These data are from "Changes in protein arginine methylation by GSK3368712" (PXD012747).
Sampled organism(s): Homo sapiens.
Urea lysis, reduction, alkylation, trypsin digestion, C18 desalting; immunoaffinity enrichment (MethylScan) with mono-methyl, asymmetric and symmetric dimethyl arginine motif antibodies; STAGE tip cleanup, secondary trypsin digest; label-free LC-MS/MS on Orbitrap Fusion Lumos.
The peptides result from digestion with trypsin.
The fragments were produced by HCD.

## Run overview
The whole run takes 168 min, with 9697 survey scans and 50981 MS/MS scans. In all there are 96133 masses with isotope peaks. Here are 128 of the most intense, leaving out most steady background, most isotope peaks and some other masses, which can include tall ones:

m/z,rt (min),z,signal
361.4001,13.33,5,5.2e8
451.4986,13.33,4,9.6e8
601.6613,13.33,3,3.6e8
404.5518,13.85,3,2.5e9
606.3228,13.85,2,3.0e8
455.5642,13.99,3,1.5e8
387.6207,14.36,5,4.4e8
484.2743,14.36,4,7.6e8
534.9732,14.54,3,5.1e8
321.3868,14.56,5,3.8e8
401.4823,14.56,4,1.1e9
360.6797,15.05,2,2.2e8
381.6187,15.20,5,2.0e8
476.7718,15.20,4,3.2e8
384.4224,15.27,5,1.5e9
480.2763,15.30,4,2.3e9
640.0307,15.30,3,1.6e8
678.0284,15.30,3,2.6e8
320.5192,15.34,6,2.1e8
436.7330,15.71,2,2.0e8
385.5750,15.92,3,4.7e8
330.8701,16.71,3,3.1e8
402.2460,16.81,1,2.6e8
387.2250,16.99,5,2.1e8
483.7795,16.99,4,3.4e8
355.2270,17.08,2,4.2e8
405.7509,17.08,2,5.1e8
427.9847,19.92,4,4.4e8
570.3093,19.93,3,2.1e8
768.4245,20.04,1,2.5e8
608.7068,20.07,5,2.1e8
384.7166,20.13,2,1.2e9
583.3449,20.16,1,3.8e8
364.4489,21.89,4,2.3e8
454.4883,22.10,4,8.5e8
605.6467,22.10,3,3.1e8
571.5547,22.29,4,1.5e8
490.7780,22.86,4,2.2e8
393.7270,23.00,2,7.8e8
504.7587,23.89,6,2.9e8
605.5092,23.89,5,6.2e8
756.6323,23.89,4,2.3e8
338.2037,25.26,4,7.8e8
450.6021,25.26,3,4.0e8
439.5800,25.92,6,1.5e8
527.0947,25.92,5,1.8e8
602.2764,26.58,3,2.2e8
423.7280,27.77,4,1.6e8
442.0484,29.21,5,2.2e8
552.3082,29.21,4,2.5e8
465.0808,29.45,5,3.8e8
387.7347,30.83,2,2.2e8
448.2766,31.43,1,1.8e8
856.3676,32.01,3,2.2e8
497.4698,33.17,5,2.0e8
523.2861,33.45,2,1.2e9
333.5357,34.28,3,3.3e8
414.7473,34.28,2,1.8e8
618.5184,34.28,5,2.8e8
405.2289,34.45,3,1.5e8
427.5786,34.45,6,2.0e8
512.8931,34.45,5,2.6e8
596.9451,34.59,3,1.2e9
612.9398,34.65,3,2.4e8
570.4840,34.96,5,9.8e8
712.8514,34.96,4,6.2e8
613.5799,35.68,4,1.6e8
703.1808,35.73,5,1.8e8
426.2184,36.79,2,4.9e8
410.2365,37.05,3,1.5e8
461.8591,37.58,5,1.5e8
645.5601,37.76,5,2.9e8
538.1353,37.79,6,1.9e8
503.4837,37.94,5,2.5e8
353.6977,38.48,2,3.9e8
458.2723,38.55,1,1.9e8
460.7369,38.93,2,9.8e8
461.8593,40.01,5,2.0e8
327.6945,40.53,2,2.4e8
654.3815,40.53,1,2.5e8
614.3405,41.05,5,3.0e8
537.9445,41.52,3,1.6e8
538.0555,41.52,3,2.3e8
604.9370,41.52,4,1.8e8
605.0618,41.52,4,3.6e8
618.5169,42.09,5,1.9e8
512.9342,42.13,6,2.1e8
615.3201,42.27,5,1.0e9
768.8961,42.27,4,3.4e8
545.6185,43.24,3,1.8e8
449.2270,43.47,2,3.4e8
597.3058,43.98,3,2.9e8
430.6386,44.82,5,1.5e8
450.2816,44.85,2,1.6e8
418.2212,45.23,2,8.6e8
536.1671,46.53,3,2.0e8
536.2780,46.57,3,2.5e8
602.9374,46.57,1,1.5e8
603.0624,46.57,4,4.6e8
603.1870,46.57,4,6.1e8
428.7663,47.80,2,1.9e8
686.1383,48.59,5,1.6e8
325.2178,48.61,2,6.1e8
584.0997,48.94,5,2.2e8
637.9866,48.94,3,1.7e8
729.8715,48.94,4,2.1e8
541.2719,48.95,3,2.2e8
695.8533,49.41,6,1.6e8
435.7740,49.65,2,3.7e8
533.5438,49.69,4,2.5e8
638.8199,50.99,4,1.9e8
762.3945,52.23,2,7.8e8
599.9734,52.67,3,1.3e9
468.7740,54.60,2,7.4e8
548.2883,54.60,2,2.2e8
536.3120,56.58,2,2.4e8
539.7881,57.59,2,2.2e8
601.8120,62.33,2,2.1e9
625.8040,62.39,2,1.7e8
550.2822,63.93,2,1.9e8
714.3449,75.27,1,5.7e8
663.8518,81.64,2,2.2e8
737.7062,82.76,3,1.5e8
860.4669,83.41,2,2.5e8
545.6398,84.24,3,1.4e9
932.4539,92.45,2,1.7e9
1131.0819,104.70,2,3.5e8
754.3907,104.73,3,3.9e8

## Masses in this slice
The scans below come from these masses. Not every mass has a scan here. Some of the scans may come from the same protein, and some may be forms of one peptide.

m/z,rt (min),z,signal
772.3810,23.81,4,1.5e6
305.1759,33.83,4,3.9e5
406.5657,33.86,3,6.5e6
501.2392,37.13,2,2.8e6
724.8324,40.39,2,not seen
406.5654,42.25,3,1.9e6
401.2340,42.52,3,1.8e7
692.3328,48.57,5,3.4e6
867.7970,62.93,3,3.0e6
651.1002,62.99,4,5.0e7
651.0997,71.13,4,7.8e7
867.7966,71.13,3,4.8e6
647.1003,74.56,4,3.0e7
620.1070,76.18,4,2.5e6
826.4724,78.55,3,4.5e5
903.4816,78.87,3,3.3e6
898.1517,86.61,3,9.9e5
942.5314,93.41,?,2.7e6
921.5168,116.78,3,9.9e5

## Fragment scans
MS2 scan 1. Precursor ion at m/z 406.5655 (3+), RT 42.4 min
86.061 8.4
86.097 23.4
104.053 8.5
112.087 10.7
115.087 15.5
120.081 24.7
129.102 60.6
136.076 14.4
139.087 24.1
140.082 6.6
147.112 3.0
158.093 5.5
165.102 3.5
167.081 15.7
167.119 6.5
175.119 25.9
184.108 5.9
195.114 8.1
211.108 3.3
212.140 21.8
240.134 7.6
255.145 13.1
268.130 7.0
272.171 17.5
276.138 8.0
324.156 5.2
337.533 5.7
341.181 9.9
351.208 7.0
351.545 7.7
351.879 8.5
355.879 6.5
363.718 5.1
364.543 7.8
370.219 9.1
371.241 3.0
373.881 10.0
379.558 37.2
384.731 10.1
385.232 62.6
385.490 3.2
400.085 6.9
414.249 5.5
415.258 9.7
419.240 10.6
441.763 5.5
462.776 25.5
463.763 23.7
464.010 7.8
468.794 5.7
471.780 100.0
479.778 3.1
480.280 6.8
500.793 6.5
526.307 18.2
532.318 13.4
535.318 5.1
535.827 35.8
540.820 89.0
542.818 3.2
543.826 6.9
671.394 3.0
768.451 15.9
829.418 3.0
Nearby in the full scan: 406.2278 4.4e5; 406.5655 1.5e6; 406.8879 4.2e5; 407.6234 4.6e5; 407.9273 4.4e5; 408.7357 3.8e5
Peptide candidates:
  M[Oxidation]KEPR[Dimethyl]IFPR [65%]
  none of these [35%]
From: Decreased expression in renal and prostate cancer protein (DERPC, P0CG12), if the peptide is right
Fragment ions: imm(L/I) = 86.097, imm(M) = 104.053, imm(R-NH3) = 112.087, imm(F) = 120.081, y1-NH3 = 158.093, y1 = 175.119, b2-CH4SO = 212.140, y2-NH3 = 255.145, y2 = 272.171, b2 = 276.138, b3-CH4SO = 341.181, precursor-CH4SO^3 = 385.232, y3 = 419.240, y7-H2O^2 = 462.776, y7^2 = 471.780, y8^2 = 535.827

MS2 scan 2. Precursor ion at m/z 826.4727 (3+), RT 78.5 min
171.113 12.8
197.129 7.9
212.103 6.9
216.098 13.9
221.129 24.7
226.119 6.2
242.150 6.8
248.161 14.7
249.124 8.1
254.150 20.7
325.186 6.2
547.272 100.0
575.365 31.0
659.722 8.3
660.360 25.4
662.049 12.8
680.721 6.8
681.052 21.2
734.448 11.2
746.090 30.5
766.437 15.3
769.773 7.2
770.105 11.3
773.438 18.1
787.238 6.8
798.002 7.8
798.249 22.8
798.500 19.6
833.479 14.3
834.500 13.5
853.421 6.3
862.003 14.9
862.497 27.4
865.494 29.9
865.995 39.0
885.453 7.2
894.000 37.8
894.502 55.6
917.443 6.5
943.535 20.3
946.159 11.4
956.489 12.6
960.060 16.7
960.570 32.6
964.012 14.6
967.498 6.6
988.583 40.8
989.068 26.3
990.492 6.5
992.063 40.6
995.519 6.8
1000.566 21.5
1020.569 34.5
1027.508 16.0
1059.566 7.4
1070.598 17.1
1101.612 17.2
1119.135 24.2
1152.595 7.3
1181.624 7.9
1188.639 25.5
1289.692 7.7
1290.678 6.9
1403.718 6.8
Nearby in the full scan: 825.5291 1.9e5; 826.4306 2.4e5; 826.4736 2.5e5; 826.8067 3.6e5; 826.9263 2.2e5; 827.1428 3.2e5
Peptide candidates:
  VAAPVGPVGPTPTVLPM[Oxidation]GAPVPR[Dimethyl]PR [30%]
  none of these [70%]
From: Splicing factor 3B subunit 2 (SF3B2, Q13435), if the peptide is right
Fragment ions: b2 = 171.113, b3 = 242.150, y22^3 = 746.090, y14^2 = 766.437, y23^3 = 769.773, y23^3 iso1 = 770.105, y17-CH4SO^2 = 862.003, y16^2 = 865.494, y16^2 iso1 = 865.995, y17^2 = 894.000, y17^2 iso1 = 894.502, y18^2 = 943.535, y19-CH4SO^2 = 960.060, y9-CH4SO = 960.570, y19^2 = 992.063, y20^2 = 1020.569

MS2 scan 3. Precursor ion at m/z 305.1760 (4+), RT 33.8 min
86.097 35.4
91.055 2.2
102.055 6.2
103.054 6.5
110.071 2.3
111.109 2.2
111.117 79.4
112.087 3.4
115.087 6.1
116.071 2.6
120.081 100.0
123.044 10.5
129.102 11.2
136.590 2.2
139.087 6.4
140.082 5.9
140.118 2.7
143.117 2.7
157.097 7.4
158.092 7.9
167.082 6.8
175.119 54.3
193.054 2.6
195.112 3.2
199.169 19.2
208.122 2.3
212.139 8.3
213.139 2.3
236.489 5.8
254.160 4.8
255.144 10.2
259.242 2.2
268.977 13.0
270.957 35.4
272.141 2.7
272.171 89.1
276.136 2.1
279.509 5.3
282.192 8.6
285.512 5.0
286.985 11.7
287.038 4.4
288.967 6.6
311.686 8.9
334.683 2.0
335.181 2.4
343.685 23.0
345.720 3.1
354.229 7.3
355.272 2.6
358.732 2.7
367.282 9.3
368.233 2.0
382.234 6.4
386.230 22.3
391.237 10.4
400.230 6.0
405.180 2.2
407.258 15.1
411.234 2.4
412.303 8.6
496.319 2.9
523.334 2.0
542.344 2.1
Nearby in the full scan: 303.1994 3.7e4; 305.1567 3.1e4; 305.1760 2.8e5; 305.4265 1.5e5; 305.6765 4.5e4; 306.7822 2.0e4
Peptide candidates:
  M[Oxidation]KEPR[Dimethyl]IFPR [90%]
From: Decreased expression in renal and prostate cancer protein (DERPC, P0CG12)
Fragment ions: imm(L/I) = 86.097, imm(E) = 102.055, imm(R-NH3) = 112.087, imm(F) = 120.081, y2^2 = 136.590, y1-NH3 = 158.092, y1 = 175.119, b2-CH4SO = 212.139, y2-H2O = 254.160, y2-NH3 = 255.144, y2 = 272.171, b2 = 276.136, PR[Dimethyl] internal = 282.192, b5-H2O^2 = 334.683, b5^2 = 343.685, y5^2 = 358.732, b6^2 = 400.230, b3 = 405.180, y6^2 = 407.258, EPR[Dimethyl] internal = 411.234, PR[Dimethyl]IF internal = 542.344

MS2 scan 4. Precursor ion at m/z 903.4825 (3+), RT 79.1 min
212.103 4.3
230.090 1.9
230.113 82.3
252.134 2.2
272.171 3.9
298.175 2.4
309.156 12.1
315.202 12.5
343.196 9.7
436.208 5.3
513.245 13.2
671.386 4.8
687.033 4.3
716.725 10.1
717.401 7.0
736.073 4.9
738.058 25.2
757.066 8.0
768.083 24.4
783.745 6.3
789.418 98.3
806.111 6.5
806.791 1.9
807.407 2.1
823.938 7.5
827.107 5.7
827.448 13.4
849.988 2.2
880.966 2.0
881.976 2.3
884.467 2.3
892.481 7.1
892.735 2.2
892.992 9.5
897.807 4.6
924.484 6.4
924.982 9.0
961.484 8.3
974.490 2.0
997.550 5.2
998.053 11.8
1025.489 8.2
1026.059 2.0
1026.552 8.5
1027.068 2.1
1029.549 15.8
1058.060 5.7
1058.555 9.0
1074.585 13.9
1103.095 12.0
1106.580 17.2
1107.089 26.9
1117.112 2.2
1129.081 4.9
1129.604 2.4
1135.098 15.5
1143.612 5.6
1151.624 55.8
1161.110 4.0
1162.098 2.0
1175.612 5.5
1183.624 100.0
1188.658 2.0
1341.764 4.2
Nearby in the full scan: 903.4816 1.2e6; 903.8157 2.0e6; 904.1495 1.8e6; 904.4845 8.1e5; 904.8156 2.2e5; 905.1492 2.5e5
Peptide candidates:
  TGALPGPGPLSNPR[Dimethyl]LGGLPGPGPM[Oxidation]SNPR [35%]
  none of these [65%]
From: Decreased expression in renal and prostate cancer protein (DERPC, P0CG12), if the peptide is right
Fragment ions: b3-H2O = 212.103, b3 = 230.113, PGP internal = 252.134, y2 = 272.171, PLS internal = 298.175, PGPG internal = 309.156, a4 = 315.202, b4 = 343.196, y8^2 = 436.208, y10^2 = 513.245, y8-CH4SO = 807.407, y16^2 = 823.938, y25^3 = 827.107, y25^3 iso1 = 827.448, y17^2 = 880.966, y18-CH4SO^2 = 892.481, precursor-NH3^3 = 897.807, y18^2 = 924.484, y18^2 iso1 = 924.982, y10-CH4SO = 961.484, y20-CH4SO^2 = 997.550, y20-CH4SO^2 iso1 = 998.053, y10 = 1025.489, y21-CH4SO^2 = 1026.059, y20^2 = 1029.549, y21^2 = 1058.060, y21^2 iso1 = 1058.555, y22-CH4SO^2 = 1074.585, y23-CH4SO^2 = 1103.095, y22^2 = 1106.580, y22^2 iso1 = 1107.089, y23^2 = 1135.098, y24-CH4SO^2 = 1151.624, y24^2 = 1183.624

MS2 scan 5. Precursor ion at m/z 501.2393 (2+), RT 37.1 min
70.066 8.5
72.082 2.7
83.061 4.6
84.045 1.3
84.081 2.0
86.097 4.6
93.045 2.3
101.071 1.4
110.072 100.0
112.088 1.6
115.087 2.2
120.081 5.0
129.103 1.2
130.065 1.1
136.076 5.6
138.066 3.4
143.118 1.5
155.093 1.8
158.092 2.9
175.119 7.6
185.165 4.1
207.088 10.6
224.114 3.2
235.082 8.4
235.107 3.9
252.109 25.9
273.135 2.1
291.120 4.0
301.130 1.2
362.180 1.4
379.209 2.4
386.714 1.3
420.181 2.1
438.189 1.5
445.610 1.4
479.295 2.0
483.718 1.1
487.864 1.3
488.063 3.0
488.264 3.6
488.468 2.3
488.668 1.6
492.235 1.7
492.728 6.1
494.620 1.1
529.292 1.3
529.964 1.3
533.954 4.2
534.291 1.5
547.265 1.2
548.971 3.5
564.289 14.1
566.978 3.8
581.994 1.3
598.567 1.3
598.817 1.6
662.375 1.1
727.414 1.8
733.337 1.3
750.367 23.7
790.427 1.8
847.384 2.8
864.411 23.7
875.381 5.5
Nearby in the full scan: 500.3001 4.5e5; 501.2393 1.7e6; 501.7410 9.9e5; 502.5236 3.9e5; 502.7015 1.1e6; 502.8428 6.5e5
Peptide candidates:
  HNWGQGFR [99%]
From: Derlin-1 (DERL1, Q9BUN8)
Fragment ions: imm(Q-NH3) = 84.045, imm(Q) = 101.071, imm(H) = 110.072, imm(R-NH3) = 112.088, imm(F) = 120.081, y1-NH3 = 158.092, y1 = 175.119, a2 = 224.114, b2-NH3 = 235.082, b2 = 252.109, NW-CO internal = 273.135, NW internal = 301.130, y3-NH3 = 362.180, y3 = 379.209, b3-H2O = 420.181, b3 = 438.189, precursor-H2O^2 = 492.235, precursor-NH3^2 = 492.728, y5-NH3 = 547.265, y5 = 564.289, y6-NH3 = 733.337, y6 = 750.367, y7-NH3 = 847.384, y7 = 864.411

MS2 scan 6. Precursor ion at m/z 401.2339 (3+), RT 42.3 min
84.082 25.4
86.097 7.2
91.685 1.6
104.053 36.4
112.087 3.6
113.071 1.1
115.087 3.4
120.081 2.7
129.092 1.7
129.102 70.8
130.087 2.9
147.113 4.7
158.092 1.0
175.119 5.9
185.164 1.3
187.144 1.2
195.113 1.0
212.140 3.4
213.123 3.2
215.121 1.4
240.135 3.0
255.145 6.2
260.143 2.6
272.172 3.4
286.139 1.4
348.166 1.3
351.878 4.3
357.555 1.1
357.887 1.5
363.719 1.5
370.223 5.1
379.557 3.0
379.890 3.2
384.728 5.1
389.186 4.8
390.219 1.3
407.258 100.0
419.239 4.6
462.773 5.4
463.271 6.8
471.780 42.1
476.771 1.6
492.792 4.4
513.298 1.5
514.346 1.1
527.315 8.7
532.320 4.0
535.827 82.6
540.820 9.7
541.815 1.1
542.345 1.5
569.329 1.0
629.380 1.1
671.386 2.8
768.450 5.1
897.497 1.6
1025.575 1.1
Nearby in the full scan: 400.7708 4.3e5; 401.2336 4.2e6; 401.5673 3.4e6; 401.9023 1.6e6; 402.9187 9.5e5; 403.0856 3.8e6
Against scan 3, the neutral mass is about 16.00 Da lighter. Recurring here: that scan's y1, y2 and y6^2. Moved by the same mass: that scan's b2 to 260.143, b3 to 389.186.
Peptide candidates:
  MKEPR[Dimethyl]IFPR [85%]
  none of these [15%]
From: Decreased expression in renal and prostate cancer protein (DERPC, P0CG12)
Fragment ions: imm(K-NH3) = 84.082, imm(L/I) = 86.097, imm(M) = 104.053, imm(R-NH3) = 112.087, imm(F) = 120.081, y1-NH3 = 158.092, y1 = 175.119, y2-NH3 = 255.145, b2 = 260.143, y2 = 272.172, y8^3 = 357.555, b3 = 389.186, y6^2 = 407.258, y3 = 419.239, y7-H2O^2 = 462.773, y7-NH3^2 = 463.271, y7^2 = 471.780, y8-NH3^2 = 527.315, y4 = 532.320, y8^2 = 535.827, PR[Dimethyl]IF internal = 542.345

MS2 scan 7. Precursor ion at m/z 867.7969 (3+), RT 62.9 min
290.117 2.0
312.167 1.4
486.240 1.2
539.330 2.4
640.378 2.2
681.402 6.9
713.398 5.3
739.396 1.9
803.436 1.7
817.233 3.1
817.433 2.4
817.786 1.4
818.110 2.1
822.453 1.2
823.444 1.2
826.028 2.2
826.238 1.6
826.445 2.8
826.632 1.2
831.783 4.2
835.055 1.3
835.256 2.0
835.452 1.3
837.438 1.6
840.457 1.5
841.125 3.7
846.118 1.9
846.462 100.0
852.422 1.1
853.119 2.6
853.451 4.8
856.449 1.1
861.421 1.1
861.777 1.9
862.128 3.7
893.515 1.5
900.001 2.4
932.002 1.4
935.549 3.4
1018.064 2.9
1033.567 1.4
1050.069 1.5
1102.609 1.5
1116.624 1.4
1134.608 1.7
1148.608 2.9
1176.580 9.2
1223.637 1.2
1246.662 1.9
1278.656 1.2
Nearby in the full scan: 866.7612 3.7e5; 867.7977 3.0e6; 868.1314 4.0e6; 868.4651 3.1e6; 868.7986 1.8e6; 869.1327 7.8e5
Peptide candidates:
  MGTPVPRPPQDM[Oxidation]GQIGVR[Dimethyl]TPLGPR [35%]
  none of these [65%]
From: Splicing factor 3B subunit 2 (SF3B2, Q13435), if the peptide is right
Fragment ions: b3 = 290.117, y3-NH3 = 312.167, b5 = 486.240, y5 = 539.330, y6 = 640.378, y13-CH4SO^2 = 681.402, y13^2 = 713.398, b7 = 739.396, y15-NH3^2 = 826.445, precursor-CH4SO^3 = 846.462, precursor-NH3^3 = 862.128, y17-CH4SO^2 = 900.001, y17^2 = 932.002, y19-NH3^2 = 1050.069, b11 = 1176.580

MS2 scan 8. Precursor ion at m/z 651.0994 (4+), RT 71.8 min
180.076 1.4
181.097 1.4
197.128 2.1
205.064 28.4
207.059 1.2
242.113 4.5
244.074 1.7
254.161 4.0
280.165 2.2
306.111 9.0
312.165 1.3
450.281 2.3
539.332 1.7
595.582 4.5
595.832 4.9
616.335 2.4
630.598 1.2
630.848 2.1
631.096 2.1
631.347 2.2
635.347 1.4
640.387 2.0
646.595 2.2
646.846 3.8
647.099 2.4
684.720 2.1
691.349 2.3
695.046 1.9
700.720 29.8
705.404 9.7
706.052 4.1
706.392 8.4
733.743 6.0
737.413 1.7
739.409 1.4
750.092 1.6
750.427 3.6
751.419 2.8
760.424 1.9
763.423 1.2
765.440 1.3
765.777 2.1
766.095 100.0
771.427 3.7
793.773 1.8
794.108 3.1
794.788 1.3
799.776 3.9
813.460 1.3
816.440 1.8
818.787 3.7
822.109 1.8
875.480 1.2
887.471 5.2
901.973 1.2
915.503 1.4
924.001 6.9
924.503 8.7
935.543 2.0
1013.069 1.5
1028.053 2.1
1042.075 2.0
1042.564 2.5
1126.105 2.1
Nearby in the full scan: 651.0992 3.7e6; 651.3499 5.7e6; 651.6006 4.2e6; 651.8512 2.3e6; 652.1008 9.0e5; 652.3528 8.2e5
Peptide candidates:
  M[Oxidation]GTPVPRPPQDMGQIGVR[Dimethyl]TPLGPR [25%]
  none of these [75%]
From: Splicing factor 3B subunit 2 (SF3B2, Q13435), if the peptide is right
Fragment ions: PV internal = 197.128, b2 = 205.064, b3-CH4SO = 242.113, y2-H2O = 254.161, b3 = 306.111, y3-NH3 = 312.165, PVPR internal = 450.281, y5 = 539.332, y17^3 = 616.335, precursor-H2O^4 = 646.595, precursor-NH3^4 = 646.846, precursor-NH3^4 iso1 = 647.099, PRPPQD internal = 691.349, y19^3 = 700.720, y13^2 = 705.404, y20^3 = 733.743, y21^3 = 766.095, y22^3 = 799.776, y23^3 = 818.787, y16^2 = 875.480, y17^2 = 924.001, y17^2 iso1 = 924.503, y19-NH3^2 = 1042.075

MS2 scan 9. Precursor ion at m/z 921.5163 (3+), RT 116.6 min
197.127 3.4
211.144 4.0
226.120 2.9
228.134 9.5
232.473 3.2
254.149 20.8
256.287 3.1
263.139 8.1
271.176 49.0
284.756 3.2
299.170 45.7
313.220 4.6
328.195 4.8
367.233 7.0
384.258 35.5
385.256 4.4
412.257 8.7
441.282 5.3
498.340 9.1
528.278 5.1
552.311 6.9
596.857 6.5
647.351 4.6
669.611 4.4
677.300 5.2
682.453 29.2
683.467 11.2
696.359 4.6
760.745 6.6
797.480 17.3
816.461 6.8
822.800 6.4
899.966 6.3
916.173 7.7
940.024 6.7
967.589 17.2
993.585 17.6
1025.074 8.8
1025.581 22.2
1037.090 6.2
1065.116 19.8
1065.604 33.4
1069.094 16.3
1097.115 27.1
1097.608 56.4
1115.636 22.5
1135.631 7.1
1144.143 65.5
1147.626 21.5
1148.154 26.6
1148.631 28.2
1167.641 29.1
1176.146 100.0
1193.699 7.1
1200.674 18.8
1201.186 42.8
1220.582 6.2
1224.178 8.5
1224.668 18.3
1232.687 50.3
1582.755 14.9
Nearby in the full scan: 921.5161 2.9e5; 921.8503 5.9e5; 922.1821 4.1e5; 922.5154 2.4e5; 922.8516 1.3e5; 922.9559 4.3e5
Peptide candidates:
  AGGLLGTGSGLNLR[Dimethyl]M[Oxidation]AGPQGLDLAPILR [35%]
  none of these [65%]
From: Decreased expression in renal and prostate cancer protein (DERPC, P0CG12), if the peptide is right
Fragment ions: PI internal = 211.144, PQ internal = 226.120, LN internal = 228.134, y2-NH3 = 271.176, b4 = 299.170, y3-NH3 = 384.258, b5 = 412.257, y4 = 498.340, b7-H2O = 552.311, y11^2 = 596.857, y6 = 682.453, b9-H2O = 696.359, y7 = 797.480, y17^2 = 940.024, y9 = 967.589, y19^2 = 1025.074, y21-CH4SO^2 = 1065.116, y21^2 = 1097.115, b23^2 = 1097.608, y22-CH4SO^2 = 1115.636, y23-CH4SO^2 = 1144.143, y22^2 = 1147.626, y23-NH3^2 = 1167.641, y23^2 = 1176.146, y24-NH3^2 = 1224.178, y24^2 = 1232.687

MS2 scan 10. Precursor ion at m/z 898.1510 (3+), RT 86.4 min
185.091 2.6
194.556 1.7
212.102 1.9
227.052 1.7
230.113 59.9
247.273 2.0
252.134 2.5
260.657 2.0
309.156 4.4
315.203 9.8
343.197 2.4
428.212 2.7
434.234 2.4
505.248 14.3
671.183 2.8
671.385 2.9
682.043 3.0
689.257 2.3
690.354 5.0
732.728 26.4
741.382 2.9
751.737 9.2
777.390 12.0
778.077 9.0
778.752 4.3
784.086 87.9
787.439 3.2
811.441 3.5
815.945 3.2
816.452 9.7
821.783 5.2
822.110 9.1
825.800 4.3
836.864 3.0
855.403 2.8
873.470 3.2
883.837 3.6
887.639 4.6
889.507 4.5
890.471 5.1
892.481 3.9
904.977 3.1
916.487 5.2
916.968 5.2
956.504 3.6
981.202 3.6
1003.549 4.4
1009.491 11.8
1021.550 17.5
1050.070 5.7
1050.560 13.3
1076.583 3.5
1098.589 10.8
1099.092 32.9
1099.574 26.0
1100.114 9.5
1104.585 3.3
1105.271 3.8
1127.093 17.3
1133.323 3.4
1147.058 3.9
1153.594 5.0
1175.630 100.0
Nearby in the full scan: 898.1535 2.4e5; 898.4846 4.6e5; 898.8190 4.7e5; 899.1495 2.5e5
Peptide candidates:
  TGALPGPGPLSNPR[Dimethyl]LGGLPGPGPMSNPR [35%]
  none of these [65%]
From: Decreased expression in renal and prostate cancer protein (DERPC, P0CG12), if the peptide is right
Fragment ions: b3-H2O = 212.102, b3 = 230.113, PGP internal = 252.134, PGPG internal = 309.156, a4 = 315.203, b4 = 343.197, y8^2 = 428.212, y10^2 = 505.248, y16^2 = 815.945, y25^3 = 821.783, y8 = 855.403, precursor-NH3^3 = 892.481, y18^2 = 916.487, y10 = 1009.491, y20^2 = 1021.550, y21^2 = 1050.070, y22^2 = 1098.589, y23^2 = 1127.093, y24^2 = 1175.630

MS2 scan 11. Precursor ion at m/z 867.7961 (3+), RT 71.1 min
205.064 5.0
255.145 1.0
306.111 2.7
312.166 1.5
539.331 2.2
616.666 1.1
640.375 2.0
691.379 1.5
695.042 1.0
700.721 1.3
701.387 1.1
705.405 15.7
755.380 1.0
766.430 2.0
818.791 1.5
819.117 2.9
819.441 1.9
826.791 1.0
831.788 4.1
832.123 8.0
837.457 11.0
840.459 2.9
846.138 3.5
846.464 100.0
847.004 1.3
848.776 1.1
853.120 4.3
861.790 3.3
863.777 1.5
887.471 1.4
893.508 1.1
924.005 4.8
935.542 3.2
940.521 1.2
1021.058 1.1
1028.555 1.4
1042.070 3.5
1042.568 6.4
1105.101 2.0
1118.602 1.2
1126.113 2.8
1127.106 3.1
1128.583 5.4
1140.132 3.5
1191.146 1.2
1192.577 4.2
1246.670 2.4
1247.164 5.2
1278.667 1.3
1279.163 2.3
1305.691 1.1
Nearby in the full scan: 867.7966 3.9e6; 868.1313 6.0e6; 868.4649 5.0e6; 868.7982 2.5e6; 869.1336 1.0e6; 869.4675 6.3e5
Peptide candidates:
  M[Oxidation]GTPVPRPPQDMGQIGVR[Dimethyl]TPLGPR [30%]
  none of these [70%]
From: Splicing factor 3B subunit 2 (SF3B2, Q13435), if the peptide is right
Fragment ions: b2 = 205.064, y2-NH3 = 255.145, b3 = 306.111, y3-NH3 = 312.166, y5 = 539.331, y6 = 640.375, y13^2 = 705.405, b7 = 755.380, precursor-CH4SO^3 = 846.464, precursor-H2O^3 = 861.790, y17^2 = 924.005, y19-NH3^2 = 1042.070, y19-NH3^2 iso1 = 1042.568, b21-NH3^2 = 1128.583, y21-NH3^2 = 1140.132, b11 = 1192.577

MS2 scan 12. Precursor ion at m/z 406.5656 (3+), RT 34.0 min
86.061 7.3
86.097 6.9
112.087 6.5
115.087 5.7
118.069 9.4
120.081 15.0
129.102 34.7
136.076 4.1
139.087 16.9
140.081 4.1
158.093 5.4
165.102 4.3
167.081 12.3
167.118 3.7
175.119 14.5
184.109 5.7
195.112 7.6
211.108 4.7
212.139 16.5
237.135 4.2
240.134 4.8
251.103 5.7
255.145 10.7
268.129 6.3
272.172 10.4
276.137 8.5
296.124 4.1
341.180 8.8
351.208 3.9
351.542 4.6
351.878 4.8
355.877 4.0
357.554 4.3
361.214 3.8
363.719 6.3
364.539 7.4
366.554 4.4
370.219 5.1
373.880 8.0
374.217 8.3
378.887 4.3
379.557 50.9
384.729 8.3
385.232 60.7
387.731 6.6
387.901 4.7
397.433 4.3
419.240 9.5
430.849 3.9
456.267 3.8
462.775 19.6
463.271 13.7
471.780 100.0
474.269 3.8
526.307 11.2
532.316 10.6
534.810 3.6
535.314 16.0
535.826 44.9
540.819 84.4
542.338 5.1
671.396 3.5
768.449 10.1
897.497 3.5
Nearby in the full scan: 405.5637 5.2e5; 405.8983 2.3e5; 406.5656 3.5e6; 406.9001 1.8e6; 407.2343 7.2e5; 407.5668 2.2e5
The same neutral mass as scan 3, in a different charge state and at about the same time. Shared peaks include scan 3's b2, y1 and y2.
Peptide candidates:
  M[Oxidation]KEPR[Dimethyl]IFPR [65%]
  none of these [35%]
From: Decreased expression in renal and prostate cancer protein (DERPC, P0CG12), if the peptide is right
Fragment ions: imm(L/I) = 86.097, imm(R-NH3) = 112.087, imm(F) = 120.081, y1-NH3 = 158.093, y1 = 175.119, b2-CH4SO = 212.139, y2-NH3 = 255.145, y2 = 272.172, b2 = 276.137, b3-CH4SO = 341.180, y8^3 = 357.554, precursor-CH4SO^3 = 385.232, y3 = 419.240, y7-H2O^2 = 462.775, y7-NH3^2 = 463.271, y7^2 = 471.780, y8^2 = 535.826

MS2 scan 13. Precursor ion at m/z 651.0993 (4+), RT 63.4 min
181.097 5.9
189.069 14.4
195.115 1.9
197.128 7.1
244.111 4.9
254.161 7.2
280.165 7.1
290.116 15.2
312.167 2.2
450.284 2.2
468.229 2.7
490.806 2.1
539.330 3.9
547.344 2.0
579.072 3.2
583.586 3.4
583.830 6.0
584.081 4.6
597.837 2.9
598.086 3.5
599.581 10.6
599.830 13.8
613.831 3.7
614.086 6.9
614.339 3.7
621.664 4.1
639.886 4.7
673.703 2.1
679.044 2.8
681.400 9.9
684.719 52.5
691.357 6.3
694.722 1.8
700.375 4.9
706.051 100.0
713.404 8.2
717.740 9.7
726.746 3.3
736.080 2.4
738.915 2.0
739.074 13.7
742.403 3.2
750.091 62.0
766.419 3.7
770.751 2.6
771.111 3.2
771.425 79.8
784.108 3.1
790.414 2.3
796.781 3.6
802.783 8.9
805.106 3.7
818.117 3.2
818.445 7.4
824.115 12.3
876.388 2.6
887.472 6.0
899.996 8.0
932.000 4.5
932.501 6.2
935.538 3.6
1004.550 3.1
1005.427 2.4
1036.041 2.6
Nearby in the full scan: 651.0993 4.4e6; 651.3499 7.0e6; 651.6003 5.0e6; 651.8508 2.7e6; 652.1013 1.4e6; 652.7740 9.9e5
Peptide candidates:
  MGTPVPRPPQDM[Oxidation]GQIGVR[Dimethyl]TPLGPR [80%]
  none of these [20%]
From: Splicing factor 3B subunit 2 (SF3B2, Q13435), if the peptide is right
Fragment ions: b2 = 189.069, PV internal = 197.128, y2-H2O = 254.161, b3 = 290.116, y3-NH3 = 312.167, PVPR internal = 450.284, b5-H2O = 468.229, y9^2 = 490.806, y5 = 539.330, y10^2 = 547.344, y17^3 = 621.664, y12^2 = 639.886, y18^3 = 673.703, y13-CH4SO^2 = 681.400, y19^3 = 706.051, y13^2 = 713.404, y20^3 = 739.074, y21^3 = 771.425, y22^3 = 805.106, y23^3 = 824.115, y17-CH4SO^2 = 899.996, y17^2 = 932.000, y17^2 iso1 = 932.501

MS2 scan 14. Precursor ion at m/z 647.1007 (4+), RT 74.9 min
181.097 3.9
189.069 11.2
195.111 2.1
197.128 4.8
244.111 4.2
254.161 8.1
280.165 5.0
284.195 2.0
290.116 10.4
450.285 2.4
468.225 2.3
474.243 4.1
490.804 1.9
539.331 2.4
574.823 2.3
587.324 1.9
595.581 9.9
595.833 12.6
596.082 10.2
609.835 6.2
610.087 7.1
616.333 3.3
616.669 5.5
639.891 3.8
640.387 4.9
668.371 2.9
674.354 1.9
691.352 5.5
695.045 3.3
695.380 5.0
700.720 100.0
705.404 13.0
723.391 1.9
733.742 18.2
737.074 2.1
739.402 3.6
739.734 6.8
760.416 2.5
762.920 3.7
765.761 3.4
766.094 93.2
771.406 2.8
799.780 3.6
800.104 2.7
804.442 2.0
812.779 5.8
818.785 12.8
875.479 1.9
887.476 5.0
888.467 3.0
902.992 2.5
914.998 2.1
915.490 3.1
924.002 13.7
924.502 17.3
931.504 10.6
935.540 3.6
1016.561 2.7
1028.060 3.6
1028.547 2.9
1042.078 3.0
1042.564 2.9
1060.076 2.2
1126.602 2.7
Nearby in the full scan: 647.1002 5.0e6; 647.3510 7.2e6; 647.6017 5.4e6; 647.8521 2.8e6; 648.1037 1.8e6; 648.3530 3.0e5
Peptide candidates:
  MGTPVPRPPQDMGQIGVR[Dimethyl]TPLGPR [80%]
  none of these [20%]
From: Splicing factor 3B subunit 2 (SF3B2, Q13435), if the peptide is right
Fragment ions: b2 = 189.069, PP internal = 195.111, PV internal = 197.128, y2-H2O = 254.161, b3 = 290.116, PVPR internal = 450.285, b5-H2O = 468.225, y9^2 = 490.804, y5 = 539.331, y21^4 = 574.823, y17^3 = 616.333, y17^3 iso1 = 616.669, y12^2 = 639.891, y6 = 640.387, y18^3 = 668.371, PRPPQD internal = 691.352, y19^3 = 700.720, y13^2 = 705.404, y20^3 = 733.742, b7 = 739.402, y14^2 = 762.920, y21^3 = 766.094, y22^3 = 799.780, y23^3 = 818.785, y16^2 = 875.479, y17-H2O^2 = 914.998, b9-H2O = 915.490, y17^2 = 924.002, y17^2 iso1 = 924.502, y19-NH3^2 = 1042.078

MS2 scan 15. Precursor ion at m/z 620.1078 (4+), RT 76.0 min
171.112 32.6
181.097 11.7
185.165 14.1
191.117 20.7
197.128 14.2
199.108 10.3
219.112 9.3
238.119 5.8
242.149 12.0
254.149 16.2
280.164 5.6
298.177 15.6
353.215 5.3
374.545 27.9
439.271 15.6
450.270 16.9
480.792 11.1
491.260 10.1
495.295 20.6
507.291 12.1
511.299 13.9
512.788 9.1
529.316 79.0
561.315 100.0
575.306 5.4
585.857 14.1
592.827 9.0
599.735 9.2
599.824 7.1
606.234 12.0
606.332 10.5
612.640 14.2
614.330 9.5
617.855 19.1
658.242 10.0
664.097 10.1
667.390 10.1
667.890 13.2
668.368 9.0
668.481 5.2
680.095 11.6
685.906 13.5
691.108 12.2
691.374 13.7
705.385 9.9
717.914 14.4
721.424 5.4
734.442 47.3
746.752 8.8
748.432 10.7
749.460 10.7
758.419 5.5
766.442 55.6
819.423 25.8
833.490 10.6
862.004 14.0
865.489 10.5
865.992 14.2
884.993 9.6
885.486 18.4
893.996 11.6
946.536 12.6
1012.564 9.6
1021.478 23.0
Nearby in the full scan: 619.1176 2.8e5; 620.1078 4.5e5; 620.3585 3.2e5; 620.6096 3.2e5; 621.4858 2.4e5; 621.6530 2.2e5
Peptide candidates:
  VAAPVGPVGPTPTVLPM[Oxidation]GAPVPR[Dimethyl]PR [75%]
  VAAPVGPVGPTPTVLPM[Oxidation]GAPVPRPR[Dimethyl] [5%]
  none of these [20%]
The site of the modification is ambiguous.
From: Splicing factor 3B subunit 2 (SF3B2, Q13435), if the peptide is right
Fragment ions, assuming the first: b2 = 171.112, b3 = 242.149, PVG internal = 254.149, PTV-H2O internal = 280.164, PTV internal = 298.177, VGPV internal = 353.215, y10^3 = 374.545, y8^2 = 439.271, PVGPV internal = 450.270, y9-CH4SO^2 = 480.792, b6 = 495.295, PVGPVG internal = 507.291, y14^3 = 511.299, y9^2 = 512.788, y10-CH4SO^2 = 529.316, y10^2 = 561.315, y11-CH4SO^2 = 585.857, y11^2 = 617.855, y12^2 = 667.390, y12^2 iso1 = 667.890, y13^2 = 717.914, y14-CH4SO^2 = 734.442, b9 = 748.432, y14^2 = 766.442, y16-CH4SO^2 = 833.490, y17-CH4SO^2 = 862.004, y16^2 = 865.489, y16^2 iso1 = 865.992, y17-H2O^2 = 884.993, y17-NH3^2 = 885.486, y17^2 = 893.996, b11 = 946.536

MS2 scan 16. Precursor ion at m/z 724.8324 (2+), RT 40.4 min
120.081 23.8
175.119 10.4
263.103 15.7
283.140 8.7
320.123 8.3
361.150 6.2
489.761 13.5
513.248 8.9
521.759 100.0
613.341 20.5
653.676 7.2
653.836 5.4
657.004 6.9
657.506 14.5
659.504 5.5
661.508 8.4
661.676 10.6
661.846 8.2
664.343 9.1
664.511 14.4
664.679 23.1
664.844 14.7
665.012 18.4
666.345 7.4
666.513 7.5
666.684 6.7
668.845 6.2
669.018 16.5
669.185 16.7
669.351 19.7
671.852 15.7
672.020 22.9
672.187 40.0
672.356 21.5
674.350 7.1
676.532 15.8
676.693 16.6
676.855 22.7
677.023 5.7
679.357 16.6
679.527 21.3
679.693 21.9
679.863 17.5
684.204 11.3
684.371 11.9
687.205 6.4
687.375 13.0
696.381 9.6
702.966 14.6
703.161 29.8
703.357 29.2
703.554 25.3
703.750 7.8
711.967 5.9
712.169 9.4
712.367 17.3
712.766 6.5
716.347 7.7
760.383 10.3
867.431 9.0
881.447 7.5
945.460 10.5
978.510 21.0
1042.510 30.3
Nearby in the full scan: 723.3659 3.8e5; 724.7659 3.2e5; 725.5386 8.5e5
Peptide candidates:
  FDGSPGQM[Oxidation]GGGGPLR [99%]
From: Pre-mRNA cleavage complex 2 protein Pcf11 (PCF11, O94913)
Fragment ions: imm(F) = 120.081, y1 = 175.119, b2 = 263.103, PGQ internal = 283.140, b3 = 320.123, y11-CH4SO^2 = 489.761, y11-NH3^2 = 513.248, y11^2 = 521.759, y7 = 613.341, y8-CH4SO = 696.381, y8 = 760.383, y10 = 945.460, y11-CH4SO = 978.510, y11 = 1042.510

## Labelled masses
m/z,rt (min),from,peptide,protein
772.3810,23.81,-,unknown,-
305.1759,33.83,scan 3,M[Oxidation]KEPR[Dimethyl]IFPR,DERPC
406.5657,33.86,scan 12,M[Oxidation]KEPR[Dimethyl]IFPR (uncertain),"DERPC, if the peptide is right"
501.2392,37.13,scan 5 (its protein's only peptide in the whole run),HNWGQGFR,DERL1 (rests on one peptide)
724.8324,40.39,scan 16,FDGSPGQM[Oxidation]GGGGPLR,PCF11
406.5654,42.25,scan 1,M[Oxidation]KEPR[Dimethyl]IFPR (uncertain),"DERPC, if the peptide is right"
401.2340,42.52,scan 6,MKEPR[Dimethyl]IFPR,DERPC
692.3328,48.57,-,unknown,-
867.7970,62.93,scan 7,MGTPVPRPPQDM[Oxidation]GQIGVR[Dimethyl]TPLGPR (only a guess),"SF3B2, if the peptide is right"
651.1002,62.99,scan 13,MGTPVPRPPQDM[Oxidation]GQIGVR[Dimethyl]TPLGPR (uncertain),"SF3B2, if the peptide is right"
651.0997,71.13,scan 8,M[Oxidation]GTPVPRPPQDMGQIGVR[Dimethyl]TPLGPR (only a guess),"SF3B2, if the peptide is right"
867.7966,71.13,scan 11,M[Oxidation]GTPVPRPPQDMGQIGVR[Dimethyl]TPLGPR (only a guess),"SF3B2, if the peptide is right"
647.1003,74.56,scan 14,MGTPVPRPPQDMGQIGVR[Dimethyl]TPLGPR (uncertain),"SF3B2, if the peptide is right"
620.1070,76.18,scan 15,VAAPVGPVGPTPTVLPM[Oxidation]GAPVPR[Dimethyl]PR (uncertain),"SF3B2, if the peptide is right"
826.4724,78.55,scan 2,VAAPVGPVGPTPTVLPM[Oxidation]GAPVPR[Dimethyl]PR (only a guess),"SF3B2, if the peptide is right"
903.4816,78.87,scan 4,TGALPGPGPLSNPR[Dimethyl]LGGLPGPGPM[Oxidation]SNPR (only a guess),"DERPC, if the peptide is right"
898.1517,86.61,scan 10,TGALPGPGPLSNPR[Dimethyl]LGGLPGPGPMSNPR (only a guess),"DERPC, if the peptide is right"
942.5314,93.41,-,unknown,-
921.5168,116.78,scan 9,AGGLLGTGSGLNLR[Dimethyl]M[Oxidation]AGPQGLDLAPILR (only a guess),"DERPC, if the peptide is right"